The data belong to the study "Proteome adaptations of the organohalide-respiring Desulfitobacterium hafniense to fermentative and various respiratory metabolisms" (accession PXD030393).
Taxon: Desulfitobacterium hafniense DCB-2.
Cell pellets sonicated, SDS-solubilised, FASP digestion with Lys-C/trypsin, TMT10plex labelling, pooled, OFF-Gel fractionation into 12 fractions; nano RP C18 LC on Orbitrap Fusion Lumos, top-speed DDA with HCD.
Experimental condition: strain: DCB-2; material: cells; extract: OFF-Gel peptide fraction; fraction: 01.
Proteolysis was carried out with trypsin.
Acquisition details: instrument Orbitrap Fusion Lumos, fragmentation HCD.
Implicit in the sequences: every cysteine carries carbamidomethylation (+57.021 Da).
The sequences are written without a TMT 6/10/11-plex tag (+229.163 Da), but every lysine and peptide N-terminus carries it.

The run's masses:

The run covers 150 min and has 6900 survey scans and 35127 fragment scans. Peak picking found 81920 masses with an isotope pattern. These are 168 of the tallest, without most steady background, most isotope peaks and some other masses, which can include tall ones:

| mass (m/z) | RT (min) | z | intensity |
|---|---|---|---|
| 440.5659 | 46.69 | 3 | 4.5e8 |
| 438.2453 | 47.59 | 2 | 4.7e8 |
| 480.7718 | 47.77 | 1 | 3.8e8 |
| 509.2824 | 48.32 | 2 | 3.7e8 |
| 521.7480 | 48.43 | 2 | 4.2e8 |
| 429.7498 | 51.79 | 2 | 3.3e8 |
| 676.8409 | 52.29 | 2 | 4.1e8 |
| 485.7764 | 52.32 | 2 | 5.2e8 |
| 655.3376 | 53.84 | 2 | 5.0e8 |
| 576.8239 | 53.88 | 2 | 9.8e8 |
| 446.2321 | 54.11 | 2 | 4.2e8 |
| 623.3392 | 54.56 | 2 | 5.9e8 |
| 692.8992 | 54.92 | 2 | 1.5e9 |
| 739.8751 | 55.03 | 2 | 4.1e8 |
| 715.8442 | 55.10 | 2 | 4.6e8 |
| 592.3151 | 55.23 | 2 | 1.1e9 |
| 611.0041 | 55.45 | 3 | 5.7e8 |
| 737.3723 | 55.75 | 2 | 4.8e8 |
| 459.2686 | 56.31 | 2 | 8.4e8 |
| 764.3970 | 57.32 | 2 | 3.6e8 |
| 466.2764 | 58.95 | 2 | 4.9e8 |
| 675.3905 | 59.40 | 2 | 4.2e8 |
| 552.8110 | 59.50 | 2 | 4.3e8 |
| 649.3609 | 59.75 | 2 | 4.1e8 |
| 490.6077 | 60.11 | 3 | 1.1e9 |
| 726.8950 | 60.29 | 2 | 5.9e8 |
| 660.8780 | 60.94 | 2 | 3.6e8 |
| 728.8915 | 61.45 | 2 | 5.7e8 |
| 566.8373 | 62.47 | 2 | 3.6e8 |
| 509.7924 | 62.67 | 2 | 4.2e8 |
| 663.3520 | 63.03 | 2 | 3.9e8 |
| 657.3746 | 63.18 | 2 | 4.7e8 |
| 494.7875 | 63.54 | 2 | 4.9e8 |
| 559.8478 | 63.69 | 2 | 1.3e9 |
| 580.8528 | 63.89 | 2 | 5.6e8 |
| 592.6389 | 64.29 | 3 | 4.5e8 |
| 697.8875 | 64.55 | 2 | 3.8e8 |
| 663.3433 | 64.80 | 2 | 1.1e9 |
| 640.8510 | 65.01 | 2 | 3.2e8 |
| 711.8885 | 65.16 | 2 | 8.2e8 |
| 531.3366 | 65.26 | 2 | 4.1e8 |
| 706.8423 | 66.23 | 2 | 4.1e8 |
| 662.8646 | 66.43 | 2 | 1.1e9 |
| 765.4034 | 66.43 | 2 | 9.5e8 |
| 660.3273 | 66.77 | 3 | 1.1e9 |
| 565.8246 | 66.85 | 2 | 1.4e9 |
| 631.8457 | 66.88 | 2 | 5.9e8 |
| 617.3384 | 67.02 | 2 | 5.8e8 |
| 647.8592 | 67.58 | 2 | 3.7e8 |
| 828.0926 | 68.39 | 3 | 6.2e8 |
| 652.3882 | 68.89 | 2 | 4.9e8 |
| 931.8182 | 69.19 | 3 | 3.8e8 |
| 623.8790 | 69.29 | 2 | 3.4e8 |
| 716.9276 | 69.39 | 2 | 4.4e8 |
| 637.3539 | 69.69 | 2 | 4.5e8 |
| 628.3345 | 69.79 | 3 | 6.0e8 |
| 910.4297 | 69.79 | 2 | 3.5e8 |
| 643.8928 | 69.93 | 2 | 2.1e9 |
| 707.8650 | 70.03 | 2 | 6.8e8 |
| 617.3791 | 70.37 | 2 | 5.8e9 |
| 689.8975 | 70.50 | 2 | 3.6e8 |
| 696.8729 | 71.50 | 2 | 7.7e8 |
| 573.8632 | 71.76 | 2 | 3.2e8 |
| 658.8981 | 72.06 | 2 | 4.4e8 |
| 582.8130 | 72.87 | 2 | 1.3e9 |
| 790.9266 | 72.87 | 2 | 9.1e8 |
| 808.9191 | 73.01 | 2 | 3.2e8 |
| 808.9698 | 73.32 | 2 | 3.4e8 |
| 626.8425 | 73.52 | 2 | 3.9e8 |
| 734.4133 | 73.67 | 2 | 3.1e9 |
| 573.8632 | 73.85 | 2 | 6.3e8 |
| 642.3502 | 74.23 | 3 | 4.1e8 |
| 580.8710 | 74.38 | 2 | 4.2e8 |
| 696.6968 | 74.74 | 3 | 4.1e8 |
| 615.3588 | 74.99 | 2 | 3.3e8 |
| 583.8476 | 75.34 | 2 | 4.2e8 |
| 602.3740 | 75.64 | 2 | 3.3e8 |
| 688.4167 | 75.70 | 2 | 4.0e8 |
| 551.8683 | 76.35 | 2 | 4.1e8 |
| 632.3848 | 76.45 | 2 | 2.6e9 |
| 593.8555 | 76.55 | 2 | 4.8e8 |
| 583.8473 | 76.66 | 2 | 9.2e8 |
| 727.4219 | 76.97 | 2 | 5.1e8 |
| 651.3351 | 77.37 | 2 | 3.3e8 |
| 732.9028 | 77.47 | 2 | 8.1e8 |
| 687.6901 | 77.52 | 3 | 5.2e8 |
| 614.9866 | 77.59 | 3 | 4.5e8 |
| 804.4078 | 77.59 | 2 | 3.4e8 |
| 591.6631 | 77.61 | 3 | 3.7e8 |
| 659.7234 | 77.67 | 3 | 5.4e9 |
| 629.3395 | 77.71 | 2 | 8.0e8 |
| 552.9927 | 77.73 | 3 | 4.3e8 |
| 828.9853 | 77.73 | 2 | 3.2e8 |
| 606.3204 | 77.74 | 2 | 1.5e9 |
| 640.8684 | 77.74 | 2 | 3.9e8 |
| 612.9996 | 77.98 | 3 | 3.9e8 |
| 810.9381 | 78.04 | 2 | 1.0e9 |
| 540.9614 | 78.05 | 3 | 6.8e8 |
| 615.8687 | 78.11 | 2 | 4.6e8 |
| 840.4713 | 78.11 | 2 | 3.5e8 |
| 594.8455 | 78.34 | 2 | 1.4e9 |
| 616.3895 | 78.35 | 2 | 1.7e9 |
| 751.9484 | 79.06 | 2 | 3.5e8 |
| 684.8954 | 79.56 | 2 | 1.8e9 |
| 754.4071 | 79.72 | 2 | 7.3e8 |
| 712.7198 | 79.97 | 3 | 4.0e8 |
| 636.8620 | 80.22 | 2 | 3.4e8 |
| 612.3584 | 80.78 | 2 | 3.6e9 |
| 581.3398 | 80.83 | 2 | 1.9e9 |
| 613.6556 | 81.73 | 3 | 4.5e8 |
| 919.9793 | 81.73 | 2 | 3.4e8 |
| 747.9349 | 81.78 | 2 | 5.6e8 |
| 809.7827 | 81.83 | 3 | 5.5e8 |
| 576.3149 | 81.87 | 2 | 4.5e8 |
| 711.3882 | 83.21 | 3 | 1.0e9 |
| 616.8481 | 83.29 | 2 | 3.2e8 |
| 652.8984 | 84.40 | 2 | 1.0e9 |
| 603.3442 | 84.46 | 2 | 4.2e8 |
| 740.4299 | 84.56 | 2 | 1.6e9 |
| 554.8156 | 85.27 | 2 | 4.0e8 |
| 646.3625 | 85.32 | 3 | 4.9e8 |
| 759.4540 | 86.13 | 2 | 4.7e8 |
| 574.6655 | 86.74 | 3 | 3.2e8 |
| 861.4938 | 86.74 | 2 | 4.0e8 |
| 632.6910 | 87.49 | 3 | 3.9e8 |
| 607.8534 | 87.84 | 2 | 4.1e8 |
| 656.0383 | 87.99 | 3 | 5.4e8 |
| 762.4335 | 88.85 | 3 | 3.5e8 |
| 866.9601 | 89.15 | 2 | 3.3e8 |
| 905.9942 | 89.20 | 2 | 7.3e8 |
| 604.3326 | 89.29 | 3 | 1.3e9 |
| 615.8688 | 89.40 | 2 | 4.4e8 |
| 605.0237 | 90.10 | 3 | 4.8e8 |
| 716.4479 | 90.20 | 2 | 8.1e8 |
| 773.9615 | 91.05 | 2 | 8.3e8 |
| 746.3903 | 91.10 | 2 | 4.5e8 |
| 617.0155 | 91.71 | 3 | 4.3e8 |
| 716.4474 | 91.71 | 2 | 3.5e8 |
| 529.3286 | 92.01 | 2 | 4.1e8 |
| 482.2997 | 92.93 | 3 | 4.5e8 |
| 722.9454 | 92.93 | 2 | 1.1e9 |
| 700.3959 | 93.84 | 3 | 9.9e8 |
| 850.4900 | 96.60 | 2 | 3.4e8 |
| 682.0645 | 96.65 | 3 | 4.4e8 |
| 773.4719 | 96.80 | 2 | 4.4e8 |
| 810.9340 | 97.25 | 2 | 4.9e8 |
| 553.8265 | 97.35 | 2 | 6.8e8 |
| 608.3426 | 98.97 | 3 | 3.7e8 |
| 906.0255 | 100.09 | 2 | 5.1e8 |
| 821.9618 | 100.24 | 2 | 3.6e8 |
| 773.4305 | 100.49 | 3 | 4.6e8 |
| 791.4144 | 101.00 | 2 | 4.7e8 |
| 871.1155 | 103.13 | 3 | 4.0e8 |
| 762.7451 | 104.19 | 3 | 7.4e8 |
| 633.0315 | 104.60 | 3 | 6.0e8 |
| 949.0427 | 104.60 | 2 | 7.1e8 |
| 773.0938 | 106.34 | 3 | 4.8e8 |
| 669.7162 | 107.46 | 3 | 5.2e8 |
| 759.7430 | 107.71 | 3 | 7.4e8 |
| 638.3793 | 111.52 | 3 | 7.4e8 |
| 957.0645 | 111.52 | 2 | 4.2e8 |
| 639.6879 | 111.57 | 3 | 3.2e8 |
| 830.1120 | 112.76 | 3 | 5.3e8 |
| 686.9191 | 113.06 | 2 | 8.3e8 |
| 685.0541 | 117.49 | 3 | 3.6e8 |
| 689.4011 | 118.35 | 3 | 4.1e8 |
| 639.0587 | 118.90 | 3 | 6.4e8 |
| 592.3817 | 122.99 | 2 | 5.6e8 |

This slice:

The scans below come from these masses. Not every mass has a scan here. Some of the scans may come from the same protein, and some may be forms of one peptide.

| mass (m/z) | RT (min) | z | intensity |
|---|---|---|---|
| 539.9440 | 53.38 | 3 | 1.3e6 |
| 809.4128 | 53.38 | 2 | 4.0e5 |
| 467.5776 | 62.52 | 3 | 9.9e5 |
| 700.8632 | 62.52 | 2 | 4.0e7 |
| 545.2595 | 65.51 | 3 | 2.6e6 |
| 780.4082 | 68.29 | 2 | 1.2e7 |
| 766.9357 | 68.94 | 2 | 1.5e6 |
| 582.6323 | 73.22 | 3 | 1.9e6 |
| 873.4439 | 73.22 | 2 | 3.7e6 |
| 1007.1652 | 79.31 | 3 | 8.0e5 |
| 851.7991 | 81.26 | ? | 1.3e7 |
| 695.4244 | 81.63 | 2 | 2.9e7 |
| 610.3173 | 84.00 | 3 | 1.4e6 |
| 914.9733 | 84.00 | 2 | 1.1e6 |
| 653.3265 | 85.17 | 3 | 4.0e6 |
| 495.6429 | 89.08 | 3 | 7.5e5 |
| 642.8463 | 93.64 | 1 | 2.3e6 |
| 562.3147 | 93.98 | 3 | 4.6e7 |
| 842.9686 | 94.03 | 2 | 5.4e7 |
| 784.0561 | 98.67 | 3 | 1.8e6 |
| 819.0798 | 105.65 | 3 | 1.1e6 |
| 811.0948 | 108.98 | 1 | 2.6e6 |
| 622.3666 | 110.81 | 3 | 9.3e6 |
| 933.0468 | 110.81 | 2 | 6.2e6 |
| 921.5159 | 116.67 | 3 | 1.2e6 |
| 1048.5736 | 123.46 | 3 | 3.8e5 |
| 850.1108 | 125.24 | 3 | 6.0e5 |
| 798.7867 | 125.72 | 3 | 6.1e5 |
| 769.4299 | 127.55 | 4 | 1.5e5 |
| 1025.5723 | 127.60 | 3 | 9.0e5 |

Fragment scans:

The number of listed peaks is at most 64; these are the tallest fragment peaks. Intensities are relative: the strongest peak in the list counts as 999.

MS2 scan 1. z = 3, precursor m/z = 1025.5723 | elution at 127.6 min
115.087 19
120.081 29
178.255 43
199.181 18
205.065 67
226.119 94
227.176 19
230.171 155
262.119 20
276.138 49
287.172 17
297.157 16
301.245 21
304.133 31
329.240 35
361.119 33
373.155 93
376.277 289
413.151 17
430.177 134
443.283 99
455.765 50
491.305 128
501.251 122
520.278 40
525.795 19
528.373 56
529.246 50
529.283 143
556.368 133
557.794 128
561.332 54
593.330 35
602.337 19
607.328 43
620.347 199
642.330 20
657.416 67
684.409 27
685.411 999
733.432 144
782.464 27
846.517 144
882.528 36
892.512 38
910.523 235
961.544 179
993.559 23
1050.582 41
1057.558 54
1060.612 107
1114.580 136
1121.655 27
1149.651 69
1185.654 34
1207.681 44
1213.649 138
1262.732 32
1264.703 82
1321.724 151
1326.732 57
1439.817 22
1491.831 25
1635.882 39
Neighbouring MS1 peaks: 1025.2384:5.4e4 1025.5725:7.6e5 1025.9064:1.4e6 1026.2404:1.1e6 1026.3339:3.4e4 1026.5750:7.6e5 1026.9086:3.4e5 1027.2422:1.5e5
Possible peptides:
- VNIEPQM[+15.9949]GVILGSGLGGFVDLIEDK | 99%
Identified fragments:
mz,ion
376.277,y1
491.305,y2
620.347,y3
733.432,y4
846.517,y5
961.544,y6
1060.612,y7
1207.681,y8
1264.703,y9
1321.724,y10
1491.831,y12
1635.882,y14
329.240,b1
443.283,b2
556.368,b3
685.411,b4
782.464,b5
910.523,b6
1057.558,b7
1114.580,b8
1213.649,b9
1326.732,b10
1439.817,b11
602.337,y3-H2O
892.512,b6-H2O
993.559,b7-CH4SO
1050.582,b8-CH4SO
1149.651,b9-CH4SO
1262.732,b10-CH4SO
301.245,a1
528.373,a3
657.416,a4
882.528,a6
1185.654,a9
199.181,int IL-CO
205.065,int M[+15.9949]G
226.119,int PQ
227.176,int IL
262.119,int GGF
304.133,int M[+15.9949]GV
373.155,int PQM[+15.9949]
430.177,int PQM[+15.9949]G
529.246,int PQM[+15.9949]GV
642.330,int PQM[+15.9949]GVI
120.081,immonium F
230.171,cleaved tag

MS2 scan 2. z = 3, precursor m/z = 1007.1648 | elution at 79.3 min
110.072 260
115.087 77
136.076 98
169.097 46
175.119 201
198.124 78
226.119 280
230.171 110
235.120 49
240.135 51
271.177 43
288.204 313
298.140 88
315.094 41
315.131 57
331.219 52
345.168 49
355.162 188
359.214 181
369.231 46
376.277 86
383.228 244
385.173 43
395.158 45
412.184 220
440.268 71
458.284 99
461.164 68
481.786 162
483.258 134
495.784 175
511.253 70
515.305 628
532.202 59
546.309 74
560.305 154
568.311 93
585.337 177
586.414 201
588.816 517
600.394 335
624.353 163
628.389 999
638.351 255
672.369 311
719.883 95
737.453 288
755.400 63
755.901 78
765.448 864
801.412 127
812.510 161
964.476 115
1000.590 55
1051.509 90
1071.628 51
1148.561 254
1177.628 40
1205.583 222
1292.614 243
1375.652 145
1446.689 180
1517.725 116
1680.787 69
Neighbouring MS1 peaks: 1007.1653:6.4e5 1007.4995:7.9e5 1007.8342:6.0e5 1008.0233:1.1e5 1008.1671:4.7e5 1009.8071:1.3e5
Possible peptides:
- EVGIHPQEGVYAAM[+15.9949]SGPSYESPAEIR | 99%
Identified fragments:
mz,ion
175.119,y1
288.204,y2
585.337,y5
672.369,y6
801.412,y7
964.476,y8
1051.509,y9
1148.561,y10
1205.583,y11
1292.614,y12
359.214,b1
458.284,b2
515.305,b3
628.389,b4
765.448,b5
383.228,b5^2
495.784,b7^2
560.305,b8^2
588.816,b9^2
638.351,b10^2
719.883,b11^2
755.400,b12^2
271.177,y2-NH3
568.311,y5-NH3
1375.652,y13-CH4SO
1446.689,y14-CH4SO
1517.725,y15-CH4SO
1680.787,y16-CH4SO
440.268,b2-H2O
331.219,a1
600.394,a4
737.453,a5
169.097,int PA
198.124,int PQ-CO
226.119,int PQ
235.120,int HP
298.140,int PAE
315.131,int QEG
355.162,int PQE
385.173,int ESPA
412.184,int PQEG
511.253,int PQEGV
110.072,immonium H
136.076,immonium Y
230.171,cleaved tag
755.901,b12^2 isotope

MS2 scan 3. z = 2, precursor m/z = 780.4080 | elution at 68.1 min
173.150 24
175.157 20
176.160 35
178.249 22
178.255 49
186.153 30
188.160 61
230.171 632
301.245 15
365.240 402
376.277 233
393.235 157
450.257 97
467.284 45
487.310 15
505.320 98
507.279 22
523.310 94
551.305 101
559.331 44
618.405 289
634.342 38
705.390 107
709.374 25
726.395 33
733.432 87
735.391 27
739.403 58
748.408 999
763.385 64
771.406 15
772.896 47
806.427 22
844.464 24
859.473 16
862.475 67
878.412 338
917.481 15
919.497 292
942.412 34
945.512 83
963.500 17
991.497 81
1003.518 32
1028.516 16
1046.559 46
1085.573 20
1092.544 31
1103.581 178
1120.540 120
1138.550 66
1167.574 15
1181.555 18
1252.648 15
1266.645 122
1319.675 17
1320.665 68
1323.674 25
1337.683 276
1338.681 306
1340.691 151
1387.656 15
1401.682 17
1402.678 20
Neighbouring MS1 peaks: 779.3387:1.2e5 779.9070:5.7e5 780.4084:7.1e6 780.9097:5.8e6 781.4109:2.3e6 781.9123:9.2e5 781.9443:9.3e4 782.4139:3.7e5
Possible peptides:
- YGTM[+15.9949]EDLEK | 99%
Identified fragments:
mz,ion
376.277,y1
505.320,y2
618.405,y3
733.432,y4
862.475,y5
1167.574,y8
393.235,b1
450.257,b2
551.305,b3
942.412,b6
487.310,y2-H2O
844.464,y5-H2O
945.512,y6-CH4SO
991.497,y6-H2O
1046.559,y7-CH4SO
1092.544,y7-H2O
1103.581,y8-CH4SO
634.342,b4-CH4SO
763.385,b5-CH4SO
878.412,b6-CH4SO
1120.540,b8-CH4SO
365.240,a1
523.310,a3
748.408,p-CH4SO^2
771.406,p-H2O^2
230.171,cleaved tag

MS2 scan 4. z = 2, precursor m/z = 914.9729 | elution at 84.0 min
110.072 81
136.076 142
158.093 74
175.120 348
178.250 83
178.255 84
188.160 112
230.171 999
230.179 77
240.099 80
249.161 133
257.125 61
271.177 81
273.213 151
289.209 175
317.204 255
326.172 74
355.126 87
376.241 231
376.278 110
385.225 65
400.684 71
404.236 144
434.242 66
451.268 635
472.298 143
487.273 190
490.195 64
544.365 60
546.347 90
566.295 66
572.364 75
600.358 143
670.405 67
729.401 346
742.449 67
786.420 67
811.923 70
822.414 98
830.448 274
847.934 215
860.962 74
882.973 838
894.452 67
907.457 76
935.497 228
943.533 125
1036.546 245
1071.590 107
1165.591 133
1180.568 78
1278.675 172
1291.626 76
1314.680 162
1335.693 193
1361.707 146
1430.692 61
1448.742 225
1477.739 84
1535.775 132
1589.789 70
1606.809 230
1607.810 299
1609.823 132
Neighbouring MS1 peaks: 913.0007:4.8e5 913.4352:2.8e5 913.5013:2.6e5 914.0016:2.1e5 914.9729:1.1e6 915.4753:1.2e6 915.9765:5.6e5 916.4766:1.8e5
Possible peptides:
- SSM[+15.9949]LETLQQDYIR | 99%
Identified fragments:
mz,ion
175.120,y1
451.268,y3
566.295,y4
822.414,y6
935.497,y7
1036.546,y8
1165.591,y9
1278.675,y10
317.204,b1
404.236,b2
894.452,b6
158.093,y1-NH3
271.177,y2-NH3
434.242,y3-NH3
1361.707,y11-CH4SO
1448.742,y12-CH4SO
487.273,b3-CH4SO
600.358,b4-CH4SO
729.401,b5-CH4SO
830.448,b6-CH4SO
943.533,b7-CH4SO
1071.590,b8-CH4SO
1314.680,b10-CH4SO
1477.739,b11-CH4SO
289.209,a1
376.241,a2
882.973,p-CH4SO^2
136.076,immonium Y
230.171,cleaved tag

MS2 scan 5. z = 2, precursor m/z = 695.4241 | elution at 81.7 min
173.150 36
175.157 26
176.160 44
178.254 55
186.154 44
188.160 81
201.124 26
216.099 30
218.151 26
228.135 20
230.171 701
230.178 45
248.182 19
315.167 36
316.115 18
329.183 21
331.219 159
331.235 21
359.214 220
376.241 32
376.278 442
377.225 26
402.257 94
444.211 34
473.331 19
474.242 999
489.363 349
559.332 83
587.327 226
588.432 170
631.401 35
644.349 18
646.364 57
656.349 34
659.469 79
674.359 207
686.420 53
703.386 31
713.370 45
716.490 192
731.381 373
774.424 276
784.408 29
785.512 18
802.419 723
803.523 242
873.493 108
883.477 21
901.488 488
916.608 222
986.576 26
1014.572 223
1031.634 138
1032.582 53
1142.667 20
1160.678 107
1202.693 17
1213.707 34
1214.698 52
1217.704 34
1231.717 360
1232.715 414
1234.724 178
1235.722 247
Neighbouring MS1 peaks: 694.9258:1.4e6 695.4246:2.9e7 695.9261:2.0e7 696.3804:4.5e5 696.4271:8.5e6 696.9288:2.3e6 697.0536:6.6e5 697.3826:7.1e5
Possible peptides:
- EDLSGAVLK | 99%
Identified fragments:
mz,ion
376.278,y1
489.363,y2
588.432,y3
659.469,y4
716.490,y5
803.523,y6
916.608,y7
1031.634,y8
359.214,b1
474.242,b2
587.327,b3
674.359,b4
731.381,b5
802.419,b6
901.488,b7
1014.572,b8
785.512,y6-H2O
656.349,b4-H2O
713.370,b5-H2O
784.408,b6-H2O
883.477,b7-H2O
331.219,a1
559.332,a3
646.364,a4
703.386,a5
774.424,a6
873.493,a7
986.576,a8
686.420,p-H2O^2
201.124,int LS
216.099,int SGA
228.135,int GAV
315.167,int SGAV
329.183,int LSGA
230.171,cleaved tag

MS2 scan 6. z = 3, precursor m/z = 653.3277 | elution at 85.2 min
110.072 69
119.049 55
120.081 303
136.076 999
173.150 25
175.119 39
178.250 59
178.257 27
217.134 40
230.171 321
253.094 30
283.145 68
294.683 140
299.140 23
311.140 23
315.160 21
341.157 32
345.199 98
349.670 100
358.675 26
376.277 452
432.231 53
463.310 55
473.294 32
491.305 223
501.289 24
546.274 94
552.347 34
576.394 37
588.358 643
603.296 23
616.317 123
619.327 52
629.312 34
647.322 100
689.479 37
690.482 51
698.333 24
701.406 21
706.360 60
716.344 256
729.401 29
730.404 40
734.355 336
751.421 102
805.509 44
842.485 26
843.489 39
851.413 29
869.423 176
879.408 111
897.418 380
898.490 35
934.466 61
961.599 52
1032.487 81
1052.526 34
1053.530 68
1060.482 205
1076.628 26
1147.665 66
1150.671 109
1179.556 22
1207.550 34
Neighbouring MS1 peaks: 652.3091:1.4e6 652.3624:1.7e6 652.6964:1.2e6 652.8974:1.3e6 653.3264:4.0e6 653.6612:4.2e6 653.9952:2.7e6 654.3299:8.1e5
Possible peptides:
- DSNTSYYFYPDK | 99%
Identified fragments:
mz,ion
376.277,y1
491.305,y2
588.358,y3
294.683,y3^2
751.421,y4
898.490,y5
345.199,b1
432.231,b2
546.274,b3
647.322,b4
734.355,b5
897.418,b6
1060.482,b7
1207.550,b8
473.294,y2-H2O
698.333,y9-NH3^2
629.312,b4-H2O
716.344,b5-H2O
879.408,b6-H2O
619.327,a4
706.360,a5
869.423,a6
1032.487,a7
1179.556,a8
283.145,int YF-CO
311.140,int YF
120.081,immonium F
136.076,immonium Y
230.171,cleaved tag

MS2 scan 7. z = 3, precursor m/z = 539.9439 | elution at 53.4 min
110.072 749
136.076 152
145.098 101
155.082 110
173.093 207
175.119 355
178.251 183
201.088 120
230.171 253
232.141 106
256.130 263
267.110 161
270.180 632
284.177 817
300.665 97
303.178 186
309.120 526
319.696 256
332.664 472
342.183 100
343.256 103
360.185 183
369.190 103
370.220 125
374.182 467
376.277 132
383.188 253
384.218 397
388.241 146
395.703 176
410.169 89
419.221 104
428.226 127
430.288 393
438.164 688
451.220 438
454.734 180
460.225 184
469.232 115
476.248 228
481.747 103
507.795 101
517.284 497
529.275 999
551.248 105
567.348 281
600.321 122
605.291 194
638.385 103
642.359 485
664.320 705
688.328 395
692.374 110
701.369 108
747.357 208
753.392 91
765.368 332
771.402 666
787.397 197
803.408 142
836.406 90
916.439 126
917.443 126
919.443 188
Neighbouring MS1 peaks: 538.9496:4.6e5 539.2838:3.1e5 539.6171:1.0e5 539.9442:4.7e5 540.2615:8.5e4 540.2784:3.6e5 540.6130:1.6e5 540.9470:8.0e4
Possible peptides:
- LSHAEVM[+15.9949]ETAER | 99%
Identified fragments:
mz,ion
175.119,y1
476.248,y4
605.291,y5
343.256,b1
430.288,b2
567.348,b3
284.177,b3^2
638.385,b4
319.696,b4^2
384.218,b5^2
688.328,y6-CH4SO
787.397,y7-CH4SO
916.439,y8-CH4SO
110.072,immonium H
230.171,cleaved tag
917.443,y8-CH4SO isotope

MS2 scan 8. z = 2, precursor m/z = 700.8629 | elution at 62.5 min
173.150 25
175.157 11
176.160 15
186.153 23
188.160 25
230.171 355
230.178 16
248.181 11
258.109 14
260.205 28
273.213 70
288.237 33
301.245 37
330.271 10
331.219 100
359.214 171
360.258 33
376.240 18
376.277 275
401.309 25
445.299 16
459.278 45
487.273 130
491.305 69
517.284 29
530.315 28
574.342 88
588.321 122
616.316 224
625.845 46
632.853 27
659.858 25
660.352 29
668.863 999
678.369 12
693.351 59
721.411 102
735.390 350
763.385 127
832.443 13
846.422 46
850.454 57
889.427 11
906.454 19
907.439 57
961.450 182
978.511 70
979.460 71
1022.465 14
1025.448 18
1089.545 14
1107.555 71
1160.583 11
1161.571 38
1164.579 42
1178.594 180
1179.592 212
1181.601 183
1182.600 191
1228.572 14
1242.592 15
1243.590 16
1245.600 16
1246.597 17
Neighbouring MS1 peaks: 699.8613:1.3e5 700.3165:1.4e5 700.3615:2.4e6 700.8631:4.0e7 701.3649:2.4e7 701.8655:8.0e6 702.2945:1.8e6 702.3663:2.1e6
Possible peptides:
- EQEFM[+15.9949]DK | 99%
Identified fragments:
mz,ion
376.277,y1
491.305,y2
359.214,b1
487.273,b2
616.316,b3
763.385,b4
1025.448,b6
574.342,y3-CH4SO
721.411,y4-CH4SO
850.454,y5-CH4SO
978.511,y6-CH4SO
846.422,b5-CH4SO
961.450,b6-CH4SO
331.219,a1
459.278,a2
588.321,a3
735.390,a4
668.863,p-CH4SO^2
230.171,cleaved tag

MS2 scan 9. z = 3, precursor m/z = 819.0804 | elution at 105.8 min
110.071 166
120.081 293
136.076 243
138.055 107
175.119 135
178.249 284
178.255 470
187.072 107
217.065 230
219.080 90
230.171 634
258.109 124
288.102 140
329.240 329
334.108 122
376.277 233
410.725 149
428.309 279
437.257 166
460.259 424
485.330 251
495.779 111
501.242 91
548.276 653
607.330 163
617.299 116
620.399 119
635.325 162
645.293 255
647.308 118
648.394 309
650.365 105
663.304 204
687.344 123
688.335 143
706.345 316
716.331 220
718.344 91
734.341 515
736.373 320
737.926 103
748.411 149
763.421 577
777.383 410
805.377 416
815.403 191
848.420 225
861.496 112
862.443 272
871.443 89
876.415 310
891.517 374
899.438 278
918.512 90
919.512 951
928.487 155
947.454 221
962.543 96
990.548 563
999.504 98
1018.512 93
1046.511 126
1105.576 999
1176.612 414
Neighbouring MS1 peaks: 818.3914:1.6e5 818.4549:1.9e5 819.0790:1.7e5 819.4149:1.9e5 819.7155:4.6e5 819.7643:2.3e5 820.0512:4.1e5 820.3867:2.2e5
Possible peptides:
- EFELLTFM[+15.9949]AEHPDQVFTR | 85%
Identified fragments:
mz,ion
175.119,y1
650.365,y5
862.443,y7
999.504,y8
635.325,b3
748.411,b4
861.496,b5
962.543,b6
607.330,a3
110.071,immonium H
120.081,immonium F
230.171,cleaved tag

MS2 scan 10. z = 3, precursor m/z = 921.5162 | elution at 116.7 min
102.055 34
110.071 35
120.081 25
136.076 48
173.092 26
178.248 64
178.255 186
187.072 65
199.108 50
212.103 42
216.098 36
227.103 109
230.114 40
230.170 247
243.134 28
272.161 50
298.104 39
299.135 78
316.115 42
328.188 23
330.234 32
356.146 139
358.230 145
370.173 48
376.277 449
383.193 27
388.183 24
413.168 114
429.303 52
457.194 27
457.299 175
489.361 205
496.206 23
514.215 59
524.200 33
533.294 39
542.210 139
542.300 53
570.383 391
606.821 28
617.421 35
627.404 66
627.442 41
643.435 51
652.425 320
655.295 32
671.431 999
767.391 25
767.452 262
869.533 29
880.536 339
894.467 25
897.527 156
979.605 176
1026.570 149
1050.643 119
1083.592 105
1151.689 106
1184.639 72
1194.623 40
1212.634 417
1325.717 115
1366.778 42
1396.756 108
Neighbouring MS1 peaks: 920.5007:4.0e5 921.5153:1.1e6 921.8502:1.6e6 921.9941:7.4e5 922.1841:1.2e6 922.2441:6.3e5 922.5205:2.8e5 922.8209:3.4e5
Possible peptides:
- QVLTPEEGELASQTAVLDYLK | 99%
Identified fragments:
mz,ion
376.277,y1
489.361,y2
652.425,y3
767.452,y4
880.536,y5
979.605,y6
1050.643,y7
1151.689,y8
1366.778,y10
358.230,b1
457.299,b2
570.383,b3
671.431,b4
897.527,b6
1026.570,b7
1083.592,b8
1212.634,b9
1325.717,b10
1396.756,b11
1194.623,b9-H2O
330.234,a1
429.303,a2
643.435,a4
869.533,a6
1184.639,a9
173.092,int TA
187.072,int EG
199.108,int TP
212.103,int QT-H2O
216.098,int SQ
227.103,int PE
230.114,int QT
243.134,int EL
272.161,int LAS
298.104,int EEG-H2O
316.115,int EEG
328.188,int VLD
356.146,int PEE
388.183,int ASQT
413.168,int PEEG
457.194,int TPEE
542.210,int PEEGE
655.295,int PEEGEL
102.055,immonium E
136.076,immonium Y
230.170,cleaved tag

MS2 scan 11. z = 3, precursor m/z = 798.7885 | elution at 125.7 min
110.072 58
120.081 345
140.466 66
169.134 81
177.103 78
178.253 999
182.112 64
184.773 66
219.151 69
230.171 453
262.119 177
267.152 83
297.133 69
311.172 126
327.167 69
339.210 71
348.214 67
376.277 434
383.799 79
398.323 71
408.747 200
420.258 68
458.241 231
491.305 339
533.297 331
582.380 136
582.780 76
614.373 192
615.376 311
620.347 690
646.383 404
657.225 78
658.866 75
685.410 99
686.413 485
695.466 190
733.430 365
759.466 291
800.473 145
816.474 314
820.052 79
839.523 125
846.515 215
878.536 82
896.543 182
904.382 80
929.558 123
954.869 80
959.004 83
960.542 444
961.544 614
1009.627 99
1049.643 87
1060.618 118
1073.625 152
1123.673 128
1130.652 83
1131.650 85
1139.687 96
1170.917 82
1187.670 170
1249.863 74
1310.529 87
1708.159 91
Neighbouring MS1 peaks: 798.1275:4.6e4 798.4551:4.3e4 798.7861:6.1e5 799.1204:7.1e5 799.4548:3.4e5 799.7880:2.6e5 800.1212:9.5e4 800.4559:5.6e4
Compared with scan 1, this peptide measures about 680.35 Da lighter. Shared peaks include that scan's y1, y2, y3, y4, y5, y6 and y7. Moved by the same mass: that scan's b9 to 533.297 (b3 here), b10 to 646.383 (b4 here), b11 to 759.466 (b5 here).
Possible peptides:
- M[+15.9949]GVILGSGLGGFVDLIEDK | 99%
Identified fragments:
mz,ion
376.277,y1
491.305,y2
620.347,y3
733.430,y4
846.515,y5
961.544,y6
1060.618,y7
533.297,b3
646.383,b4
759.466,b5
960.542,b8
1073.625,b9
1130.652,b10
1187.670,b11
582.380,b4-CH4SO
695.466,b5-CH4SO
839.523,b7-CH4SO
896.543,b8-CH4SO
1009.627,b9-CH4SO
1123.673,b11-CH4SO
262.119,int GGF
120.081,immonium F
230.171,cleaved tag
1131.650,b10 isotope

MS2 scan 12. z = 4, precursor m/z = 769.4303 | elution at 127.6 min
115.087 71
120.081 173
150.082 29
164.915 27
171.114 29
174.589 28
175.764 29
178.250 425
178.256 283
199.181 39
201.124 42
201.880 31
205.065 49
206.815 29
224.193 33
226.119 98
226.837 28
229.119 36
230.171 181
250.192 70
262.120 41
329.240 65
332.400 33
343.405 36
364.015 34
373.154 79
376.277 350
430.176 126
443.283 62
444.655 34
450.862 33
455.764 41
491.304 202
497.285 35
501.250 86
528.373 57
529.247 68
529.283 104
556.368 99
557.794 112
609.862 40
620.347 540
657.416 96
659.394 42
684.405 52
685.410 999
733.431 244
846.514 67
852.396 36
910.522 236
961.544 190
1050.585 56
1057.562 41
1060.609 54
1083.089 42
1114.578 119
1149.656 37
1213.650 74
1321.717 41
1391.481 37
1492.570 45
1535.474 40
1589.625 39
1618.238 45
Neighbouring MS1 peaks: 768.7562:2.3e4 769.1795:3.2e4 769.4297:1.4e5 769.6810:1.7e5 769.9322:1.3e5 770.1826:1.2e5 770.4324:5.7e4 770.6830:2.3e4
The same neutral mass as scan 1, in a different charge state and at about the same time. Shared peaks include scan 1's y1, y2, y3, y4, y5, y6, y7 and y10.
Possible peptides:
- VNIEPQM[+15.9949]GVILGSGLGGFVDLIEDK | 99%
Identified fragments:
mz,ion
376.277,y1
491.304,y2
620.347,y3
733.431,y4
846.514,y5
961.544,y6
1060.609,y7
1321.717,y10
1083.089,y19^2
329.240,b1
443.283,b2
556.368,b3
685.410,b4
910.522,b6
1057.562,b7
1114.578,b8
1213.650,b9
1050.585,b8-CH4SO
1149.656,b9-CH4SO
528.373,a3
657.416,a4
171.114,int LG
201.124,int DL-CO
205.065,int M[+15.9949]G
226.119,int PQ
229.119,int DL
262.120,int GGF
373.154,int PQM[+15.9949]
430.176,int PQM[+15.9949]G
529.247,int PQM[+15.9949]GV
120.081,immonium F
230.171,cleaved tag

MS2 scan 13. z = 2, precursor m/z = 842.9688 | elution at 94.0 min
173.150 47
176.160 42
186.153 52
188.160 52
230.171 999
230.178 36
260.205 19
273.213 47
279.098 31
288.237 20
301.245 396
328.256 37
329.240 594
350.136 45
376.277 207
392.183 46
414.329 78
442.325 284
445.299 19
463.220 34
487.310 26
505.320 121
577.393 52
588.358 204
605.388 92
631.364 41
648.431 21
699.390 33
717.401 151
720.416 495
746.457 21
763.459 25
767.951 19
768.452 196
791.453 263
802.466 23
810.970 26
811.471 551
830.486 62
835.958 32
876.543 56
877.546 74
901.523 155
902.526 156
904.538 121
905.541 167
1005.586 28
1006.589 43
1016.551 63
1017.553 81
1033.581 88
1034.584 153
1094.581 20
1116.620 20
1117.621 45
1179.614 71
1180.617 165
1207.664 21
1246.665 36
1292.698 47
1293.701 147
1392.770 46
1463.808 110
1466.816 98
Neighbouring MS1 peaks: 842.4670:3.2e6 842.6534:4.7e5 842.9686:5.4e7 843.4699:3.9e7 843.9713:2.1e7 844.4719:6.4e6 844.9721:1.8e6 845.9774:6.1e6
Possible peptides:
- VIYDAIEM[+15.9949]EK | 99%
Identified fragments:
mz,ion
376.277,y1
505.320,y2
329.240,b1
442.325,b2
605.388,b3
720.416,b4
791.453,b5
904.538,b6
1033.581,b7
1180.617,b8
487.310,y2-H2O
588.358,y3-CH4SO
717.401,y4-CH4SO
830.486,y5-CH4SO
901.523,y6-CH4SO
1016.551,y7-CH4SO
1179.614,y8-CH4SO
1292.698,y9-CH4SO
1116.620,b8-CH4SO
301.245,a1
414.329,a2
577.393,a3
763.459,a5
876.543,a6
1005.586,a7
810.970,p-CH4SO^2
350.136,int YDA
392.183,int IYD
463.220,int IYDA
230.171,cleaved tag
902.526,y6-CH4SO isotope

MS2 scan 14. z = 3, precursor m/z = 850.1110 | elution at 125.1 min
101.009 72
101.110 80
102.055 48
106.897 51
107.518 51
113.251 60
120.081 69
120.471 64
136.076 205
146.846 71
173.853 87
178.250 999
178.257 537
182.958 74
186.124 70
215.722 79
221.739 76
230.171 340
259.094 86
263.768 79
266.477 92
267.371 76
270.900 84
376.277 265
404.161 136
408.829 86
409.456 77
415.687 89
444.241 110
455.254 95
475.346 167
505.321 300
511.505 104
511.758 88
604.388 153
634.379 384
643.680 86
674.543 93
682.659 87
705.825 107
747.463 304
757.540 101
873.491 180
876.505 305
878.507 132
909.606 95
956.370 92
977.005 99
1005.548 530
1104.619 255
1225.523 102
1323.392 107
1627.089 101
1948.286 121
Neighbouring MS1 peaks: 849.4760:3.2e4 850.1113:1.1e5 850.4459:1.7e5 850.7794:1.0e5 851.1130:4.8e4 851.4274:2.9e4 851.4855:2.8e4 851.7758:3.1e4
Possible peptides:
- VFSAIEEVIAYCGEM[+15.9949]VEK | 90%
Identified fragments:
mz,ion
376.277,y1
505.321,y2
604.388,y3
634.379,b4
747.463,b5
876.505,b6
1005.548,b7
1104.619,b8
873.491,y6-CH4SO
102.055,immonium E
120.081,immonium F
136.076,immonium Y
230.171,cleaved tag

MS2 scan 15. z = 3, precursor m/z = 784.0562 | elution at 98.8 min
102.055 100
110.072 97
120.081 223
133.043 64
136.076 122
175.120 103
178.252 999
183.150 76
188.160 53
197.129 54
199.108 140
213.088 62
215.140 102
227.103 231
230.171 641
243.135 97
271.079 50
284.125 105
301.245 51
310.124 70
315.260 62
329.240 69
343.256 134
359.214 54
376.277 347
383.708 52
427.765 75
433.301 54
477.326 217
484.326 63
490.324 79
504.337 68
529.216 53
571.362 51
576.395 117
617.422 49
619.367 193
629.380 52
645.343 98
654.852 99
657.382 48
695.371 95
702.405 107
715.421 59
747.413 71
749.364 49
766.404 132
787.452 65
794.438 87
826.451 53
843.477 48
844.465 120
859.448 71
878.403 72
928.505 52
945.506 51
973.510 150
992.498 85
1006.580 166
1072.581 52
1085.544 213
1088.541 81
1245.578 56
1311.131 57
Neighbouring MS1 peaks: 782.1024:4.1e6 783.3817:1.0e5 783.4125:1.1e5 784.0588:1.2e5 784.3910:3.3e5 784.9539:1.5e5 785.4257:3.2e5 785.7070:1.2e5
Possible peptides:
- IFEM[+15.9949]PELCPECQSPVIR | 99%
Identified fragments:
mz,ion
175.120,y1
484.326,y4
571.362,y5
859.448,y7
1085.544,y9
1245.578,y10
343.256,b1
490.324,b2
619.367,b3
766.404,b4
992.498,b6
702.405,b4-CH4SO
928.505,b6-CH4SO
315.260,a1
102.055,immonium E
120.081,immonium F
133.043,immonium C(cam)
230.171,cleaved tag

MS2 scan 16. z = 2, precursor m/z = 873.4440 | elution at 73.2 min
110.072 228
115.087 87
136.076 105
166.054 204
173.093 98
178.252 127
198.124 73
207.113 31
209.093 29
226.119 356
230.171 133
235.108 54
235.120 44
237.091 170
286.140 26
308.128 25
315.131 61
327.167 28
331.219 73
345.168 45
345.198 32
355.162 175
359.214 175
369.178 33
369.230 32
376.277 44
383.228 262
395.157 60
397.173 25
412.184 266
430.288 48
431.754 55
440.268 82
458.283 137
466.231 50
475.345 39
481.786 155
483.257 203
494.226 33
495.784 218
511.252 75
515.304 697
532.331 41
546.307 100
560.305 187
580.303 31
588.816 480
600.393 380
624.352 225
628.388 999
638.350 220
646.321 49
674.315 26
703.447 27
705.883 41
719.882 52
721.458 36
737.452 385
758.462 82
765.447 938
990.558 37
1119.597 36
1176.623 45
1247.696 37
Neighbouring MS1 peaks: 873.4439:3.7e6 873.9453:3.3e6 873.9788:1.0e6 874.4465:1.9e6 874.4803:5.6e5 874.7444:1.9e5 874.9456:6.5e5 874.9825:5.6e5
Against scan 2, the neutral mass is about 1273.60 Da lighter. Shared peaks include that scan's b3, b4, b5, b7^2, b8^2, b9^2, b10^2 and b11^2.
Possible peptides:
- EVGIHPQEGVYAAM[+15.9949] | 99%
Identified fragments:
mz,ion
166.054,y1
237.091,y2
308.128,y3
359.214,b1
458.283,b2
515.304,b3
628.388,b4
765.447,b5
990.558,b7
495.784,b7^2
1119.597,b8
560.305,b8^2
1176.623,b9
588.816,b9^2
638.350,b10^2
719.882,b11^2
173.093,y2-CH4SO
440.268,b2-H2O
580.303,b9-NH3^2
331.219,a1
430.288,a2
600.393,a4
737.452,a5
198.124,int PQ-CO
207.113,int YA-CO
226.119,int PQ
235.108,int YA
235.120,int HP
286.140,int EGV
315.131,int QEG
355.162,int PQE
412.184,int PQEG
511.252,int PQEGV
674.315,int PQEGVY
110.072,immonium H
136.076,immonium Y
230.171,cleaved tag

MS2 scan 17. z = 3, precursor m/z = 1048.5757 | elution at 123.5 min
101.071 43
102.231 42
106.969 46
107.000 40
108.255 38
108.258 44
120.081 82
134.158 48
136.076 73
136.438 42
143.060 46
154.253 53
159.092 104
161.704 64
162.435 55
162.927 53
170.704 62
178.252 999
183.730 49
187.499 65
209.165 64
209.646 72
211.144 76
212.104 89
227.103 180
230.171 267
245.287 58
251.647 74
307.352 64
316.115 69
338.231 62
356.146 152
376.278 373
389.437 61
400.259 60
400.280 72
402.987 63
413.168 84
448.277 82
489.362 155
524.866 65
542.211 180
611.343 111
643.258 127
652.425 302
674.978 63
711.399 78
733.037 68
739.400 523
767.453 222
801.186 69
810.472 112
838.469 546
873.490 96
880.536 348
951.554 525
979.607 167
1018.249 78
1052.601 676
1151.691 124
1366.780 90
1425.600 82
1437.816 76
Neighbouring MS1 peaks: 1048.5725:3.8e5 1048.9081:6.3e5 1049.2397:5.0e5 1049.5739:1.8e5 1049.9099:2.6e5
Relative to scan 10, the neutral mass is about 381.18 Da heavier. The peaks in common include that scan's y1, y2, y3, y4, y5, y6, y8 and y10. Moved by the same mass: that scan's b1 to 739.400 (b4 here), b2 to 838.469 (b5 here), b3 to 951.554 (b6 here), b4 to 1052.601 (b7 here).
Possible peptides:
- FAYQVLTPEEGELASQTAVLDYLK | 99%
Identified fragments:
mz,ion
376.278,y1
489.362,y2
652.425,y3
767.453,y4
880.536,y5
979.607,y6
1151.691,y8
1366.780,y10
1437.816,y11
448.277,b2
611.343,b3
739.400,b4
838.469,b5
951.554,b6
1052.601,b7
810.472,a5
227.103,int PE
316.115,int EEG
356.146,int PEE
413.168,int PEEG
542.211,int PEEGE
101.071,immonium Q
120.081,immonium F
136.076,immonium Y
230.171,cleaved tag

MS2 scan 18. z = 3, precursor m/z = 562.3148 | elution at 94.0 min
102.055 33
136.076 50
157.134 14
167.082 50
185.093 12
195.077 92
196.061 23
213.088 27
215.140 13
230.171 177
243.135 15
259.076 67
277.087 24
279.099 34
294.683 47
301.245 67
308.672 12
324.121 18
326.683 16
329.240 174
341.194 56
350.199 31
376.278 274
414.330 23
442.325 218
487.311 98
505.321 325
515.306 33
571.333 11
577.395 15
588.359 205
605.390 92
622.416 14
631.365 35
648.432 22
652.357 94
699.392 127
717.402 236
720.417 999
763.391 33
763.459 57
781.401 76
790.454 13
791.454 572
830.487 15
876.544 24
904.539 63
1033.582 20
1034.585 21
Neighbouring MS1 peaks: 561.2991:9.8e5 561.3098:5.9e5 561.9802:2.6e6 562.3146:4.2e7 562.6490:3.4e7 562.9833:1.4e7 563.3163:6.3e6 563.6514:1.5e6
The same neutral mass as scan 13, at another charge and at about the same time. Shared peaks include scan 13's b2, b3, b4, b5, b6, b7, y1 and y2.
Possible peptides:
- VIYDAIEM[+15.9949]EK | 99%
Identified fragments:
mz,ion
376.278,y1
505.321,y2
652.357,y3
326.683,y3^2
781.401,y4
329.240,b1
442.325,b2
605.390,b3
720.417,b4
791.454,b5
904.539,b6
1033.582,b7
487.311,y2-H2O
588.359,y3-CH4SO
294.683,y3-CH4SO^2
717.402,y4-CH4SO
763.391,y4-H2O
830.487,y5-CH4SO
301.245,a1
414.330,a2
577.395,a3
763.459,a5
876.544,a6
215.140,int IE-CO
243.135,int IE
259.076,int EM[+15.9949]-H2O
277.087,int EM[+15.9949]
279.099,int YD
102.055,immonium E
136.076,immonium Y
230.171,cleaved tag
1034.585,b7 isotope

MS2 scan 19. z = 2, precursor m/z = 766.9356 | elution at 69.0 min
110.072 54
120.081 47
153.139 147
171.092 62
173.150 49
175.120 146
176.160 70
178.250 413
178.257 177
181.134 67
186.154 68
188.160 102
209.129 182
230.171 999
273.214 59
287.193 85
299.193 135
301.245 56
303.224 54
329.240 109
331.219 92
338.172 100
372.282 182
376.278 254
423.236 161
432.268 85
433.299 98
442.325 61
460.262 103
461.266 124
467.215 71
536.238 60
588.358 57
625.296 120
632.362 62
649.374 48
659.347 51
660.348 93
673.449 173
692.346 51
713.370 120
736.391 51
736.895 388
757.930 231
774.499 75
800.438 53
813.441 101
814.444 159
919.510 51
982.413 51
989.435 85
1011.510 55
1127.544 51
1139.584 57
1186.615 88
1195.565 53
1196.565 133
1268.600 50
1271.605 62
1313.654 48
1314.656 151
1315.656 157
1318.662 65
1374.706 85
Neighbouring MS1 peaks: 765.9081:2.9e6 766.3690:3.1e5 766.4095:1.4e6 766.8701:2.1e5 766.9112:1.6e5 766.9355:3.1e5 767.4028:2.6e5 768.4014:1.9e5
Possible peptides: not identified

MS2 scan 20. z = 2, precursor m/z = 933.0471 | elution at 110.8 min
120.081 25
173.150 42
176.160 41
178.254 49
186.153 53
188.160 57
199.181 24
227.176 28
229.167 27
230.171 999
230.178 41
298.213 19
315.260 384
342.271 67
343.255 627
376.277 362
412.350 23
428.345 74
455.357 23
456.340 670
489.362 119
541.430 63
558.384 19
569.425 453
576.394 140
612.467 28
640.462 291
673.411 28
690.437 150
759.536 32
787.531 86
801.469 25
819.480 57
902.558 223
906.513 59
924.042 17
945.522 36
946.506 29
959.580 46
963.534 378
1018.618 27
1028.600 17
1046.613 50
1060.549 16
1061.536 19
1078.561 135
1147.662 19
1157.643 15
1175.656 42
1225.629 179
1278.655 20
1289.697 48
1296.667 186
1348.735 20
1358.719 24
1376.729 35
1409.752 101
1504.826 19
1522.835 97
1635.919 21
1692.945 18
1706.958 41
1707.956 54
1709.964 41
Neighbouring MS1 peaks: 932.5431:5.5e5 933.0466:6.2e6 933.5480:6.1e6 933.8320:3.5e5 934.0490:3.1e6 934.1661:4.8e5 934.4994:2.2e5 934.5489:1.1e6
Possible peptides:
- ILLAFDGSENSLK | 99%
Identified fragments:
mz,ion
376.277,y1
489.362,y2
576.394,y3
690.437,y4
819.480,y5
906.513,y6
963.534,y7
1078.561,y8
1225.629,y9
1296.667,y10
1409.752,y11
1522.835,y12
343.255,b1
456.340,b2
569.425,b3
640.462,b4
787.531,b5
902.558,b6
959.580,b7
1046.613,b8
1175.656,b9
1289.697,b10
1376.729,b11
558.384,y3-H2O
673.411,y4-NH3
801.469,y5-H2O
945.522,y7-H2O
946.506,y7-NH3
1060.549,y8-H2O
1061.536,y8-NH3
1278.655,y10-H2O
1504.826,y12-H2O
1028.600,b8-H2O
1157.643,b9-H2O
1358.719,b11-H2O
315.260,a1
428.345,a2
541.430,a3
612.467,a4
759.536,a5
1018.618,a8
1147.662,a9
1348.735,a11
924.042,p-H2O^2
199.181,int LL-CO
227.176,int LL
298.213,int LLA
120.081,immonium F
230.171,cleaved tag

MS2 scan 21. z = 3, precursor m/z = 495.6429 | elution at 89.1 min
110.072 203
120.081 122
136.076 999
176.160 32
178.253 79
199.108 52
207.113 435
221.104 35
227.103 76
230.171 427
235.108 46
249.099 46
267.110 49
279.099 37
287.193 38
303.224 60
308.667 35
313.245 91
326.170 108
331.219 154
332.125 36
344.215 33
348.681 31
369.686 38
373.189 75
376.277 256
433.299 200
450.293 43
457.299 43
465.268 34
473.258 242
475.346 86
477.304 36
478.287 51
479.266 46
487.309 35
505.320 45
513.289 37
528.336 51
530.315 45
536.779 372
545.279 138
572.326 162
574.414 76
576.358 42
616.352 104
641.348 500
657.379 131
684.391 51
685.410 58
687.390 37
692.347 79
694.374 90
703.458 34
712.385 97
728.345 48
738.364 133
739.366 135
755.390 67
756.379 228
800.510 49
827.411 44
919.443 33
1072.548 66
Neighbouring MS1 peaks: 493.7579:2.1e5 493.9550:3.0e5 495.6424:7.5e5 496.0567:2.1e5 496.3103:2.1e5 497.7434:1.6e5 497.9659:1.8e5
Possible peptides:
- AGDVIPEVVK | 90%
Identified fragments:
mz,ion
376.277,y1
475.346,y2
574.414,y3
703.458,y4
800.510,y5
457.299,y6^2
473.258,b3
572.326,b4
685.410,b5
230.171,cleaved tag

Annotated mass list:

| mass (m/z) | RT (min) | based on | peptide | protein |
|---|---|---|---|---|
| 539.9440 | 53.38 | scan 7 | LSHAEVM[+15.9949]ETAER | Purine nucleoside phosphorylase (B8FPN4) |
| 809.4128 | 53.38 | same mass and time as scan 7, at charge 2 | LSHAEVM[+15.9949]ETAER | Purine nucleoside phosphorylase (B8FPN4) |
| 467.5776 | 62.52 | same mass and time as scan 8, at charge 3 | EQEFM[+15.9949]DK | Purine nucleoside phosphorylase (B8FPN4) |
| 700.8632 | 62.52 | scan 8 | EQEFM[+15.9949]DK | Purine nucleoside phosphorylase (B8FPN4) |
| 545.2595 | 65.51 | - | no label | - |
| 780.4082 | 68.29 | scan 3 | YGTM[+15.9949]EDLEK | ligA |
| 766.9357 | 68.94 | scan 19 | no label | - |
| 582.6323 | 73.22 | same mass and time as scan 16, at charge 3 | EVGIHPQEGVYAAM[+15.9949] | Purine nucleoside phosphorylase (B8FPN4) |
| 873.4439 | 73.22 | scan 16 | EVGIHPQEGVYAAM[+15.9949] | Purine nucleoside phosphorylase (B8FPN4) |
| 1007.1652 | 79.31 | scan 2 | EVGIHPQEGVYAAM[+15.9949]SGPSYESPAEIR | Purine nucleoside phosphorylase (B8FPN4) |
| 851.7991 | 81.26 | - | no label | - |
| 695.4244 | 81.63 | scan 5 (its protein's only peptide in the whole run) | EDLSGAVLK | Molybdenum cofactor synthesis domain protein (B8FNT4) (rests on one peptide) |
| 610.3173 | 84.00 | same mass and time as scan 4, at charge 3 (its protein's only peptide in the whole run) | SSM[+15.9949]LETLQQDYIR | Binding-protein-dependent transport systems inner membrane component (B8G1Z8) (rests on one peptide) |
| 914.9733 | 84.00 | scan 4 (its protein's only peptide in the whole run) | SSM[+15.9949]LETLQQDYIR | Binding-protein-dependent transport systems inner membrane component (B8G1Z8) (rests on one peptide) |
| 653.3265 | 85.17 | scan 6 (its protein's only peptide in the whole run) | DSNTSYYFYPDK | Uncharacterized protein (B8FYV9) (rests on one peptide) |
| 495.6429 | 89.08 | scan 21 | AGDVIPEVVK | ligA |
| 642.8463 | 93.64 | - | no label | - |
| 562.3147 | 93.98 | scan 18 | VIYDAIEM[+15.9949]EK | UspA domain protein (B8FXL6) |
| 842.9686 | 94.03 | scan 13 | VIYDAIEM[+15.9949]EK | UspA domain protein (B8FXL6) |
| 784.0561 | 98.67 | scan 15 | IFEM[+15.9949]PELCPECQSPVIR | ligA |
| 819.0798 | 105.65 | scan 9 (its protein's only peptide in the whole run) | EFELLTFM[+15.9949]AEHPDQVFTR | Stage 0 sporulation protein A homolog (B8G223) (rests on one peptide) |
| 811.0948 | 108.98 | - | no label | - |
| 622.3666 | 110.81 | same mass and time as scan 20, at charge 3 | ILLAFDGSENSLK | UspA domain protein (B8FXL6) |
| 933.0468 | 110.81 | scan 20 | ILLAFDGSENSLK | UspA domain protein (B8FXL6) |
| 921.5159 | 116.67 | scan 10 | QVLTPEEGELASQTAVLDYLK | ligA |
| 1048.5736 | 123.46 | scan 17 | FAYQVLTPEEGELASQTAVLDYLK | ligA |
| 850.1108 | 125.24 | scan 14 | VFSAIEEVIAYCGEM[+15.9949]VEK | ligA |
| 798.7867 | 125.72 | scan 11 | M[+15.9949]GVILGSGLGGFVDLIEDK | Purine nucleoside phosphorylase (B8FPN4) |
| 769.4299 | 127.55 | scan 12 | VNIEPQM[+15.9949]GVILGSGLGGFVDLIEDK | Purine nucleoside phosphorylase (B8FPN4) |
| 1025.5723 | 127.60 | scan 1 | VNIEPQM[+15.9949]GVILGSGLGGFVDLIEDK | Purine nucleoside phosphorylase (B8FPN4) |

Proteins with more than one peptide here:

- Scans 1, 2, 7, 8, 11, 12 and 16: 6 peptides of Purine nucleoside phosphorylase (Dhaf_3448, B8FPN4). These scans cover residues 4-10, 22-46, 178-203 and 249-260 of its 277 residues.
- Scans 3, 10, 14, 15, 17 and 21: 6 peptides of DNA ligase (ligA, B8FP44). These scans cover residues 218-241, 253-270, 374-383, 395-411 and 525-533 of its 659 residues.
- Scans 13, 18 and 20: 2 peptides of UspA domain protein (Dhaf_4616, B8FXL6). These scans cover residues 5-17 and 49-58 of its 141 residues.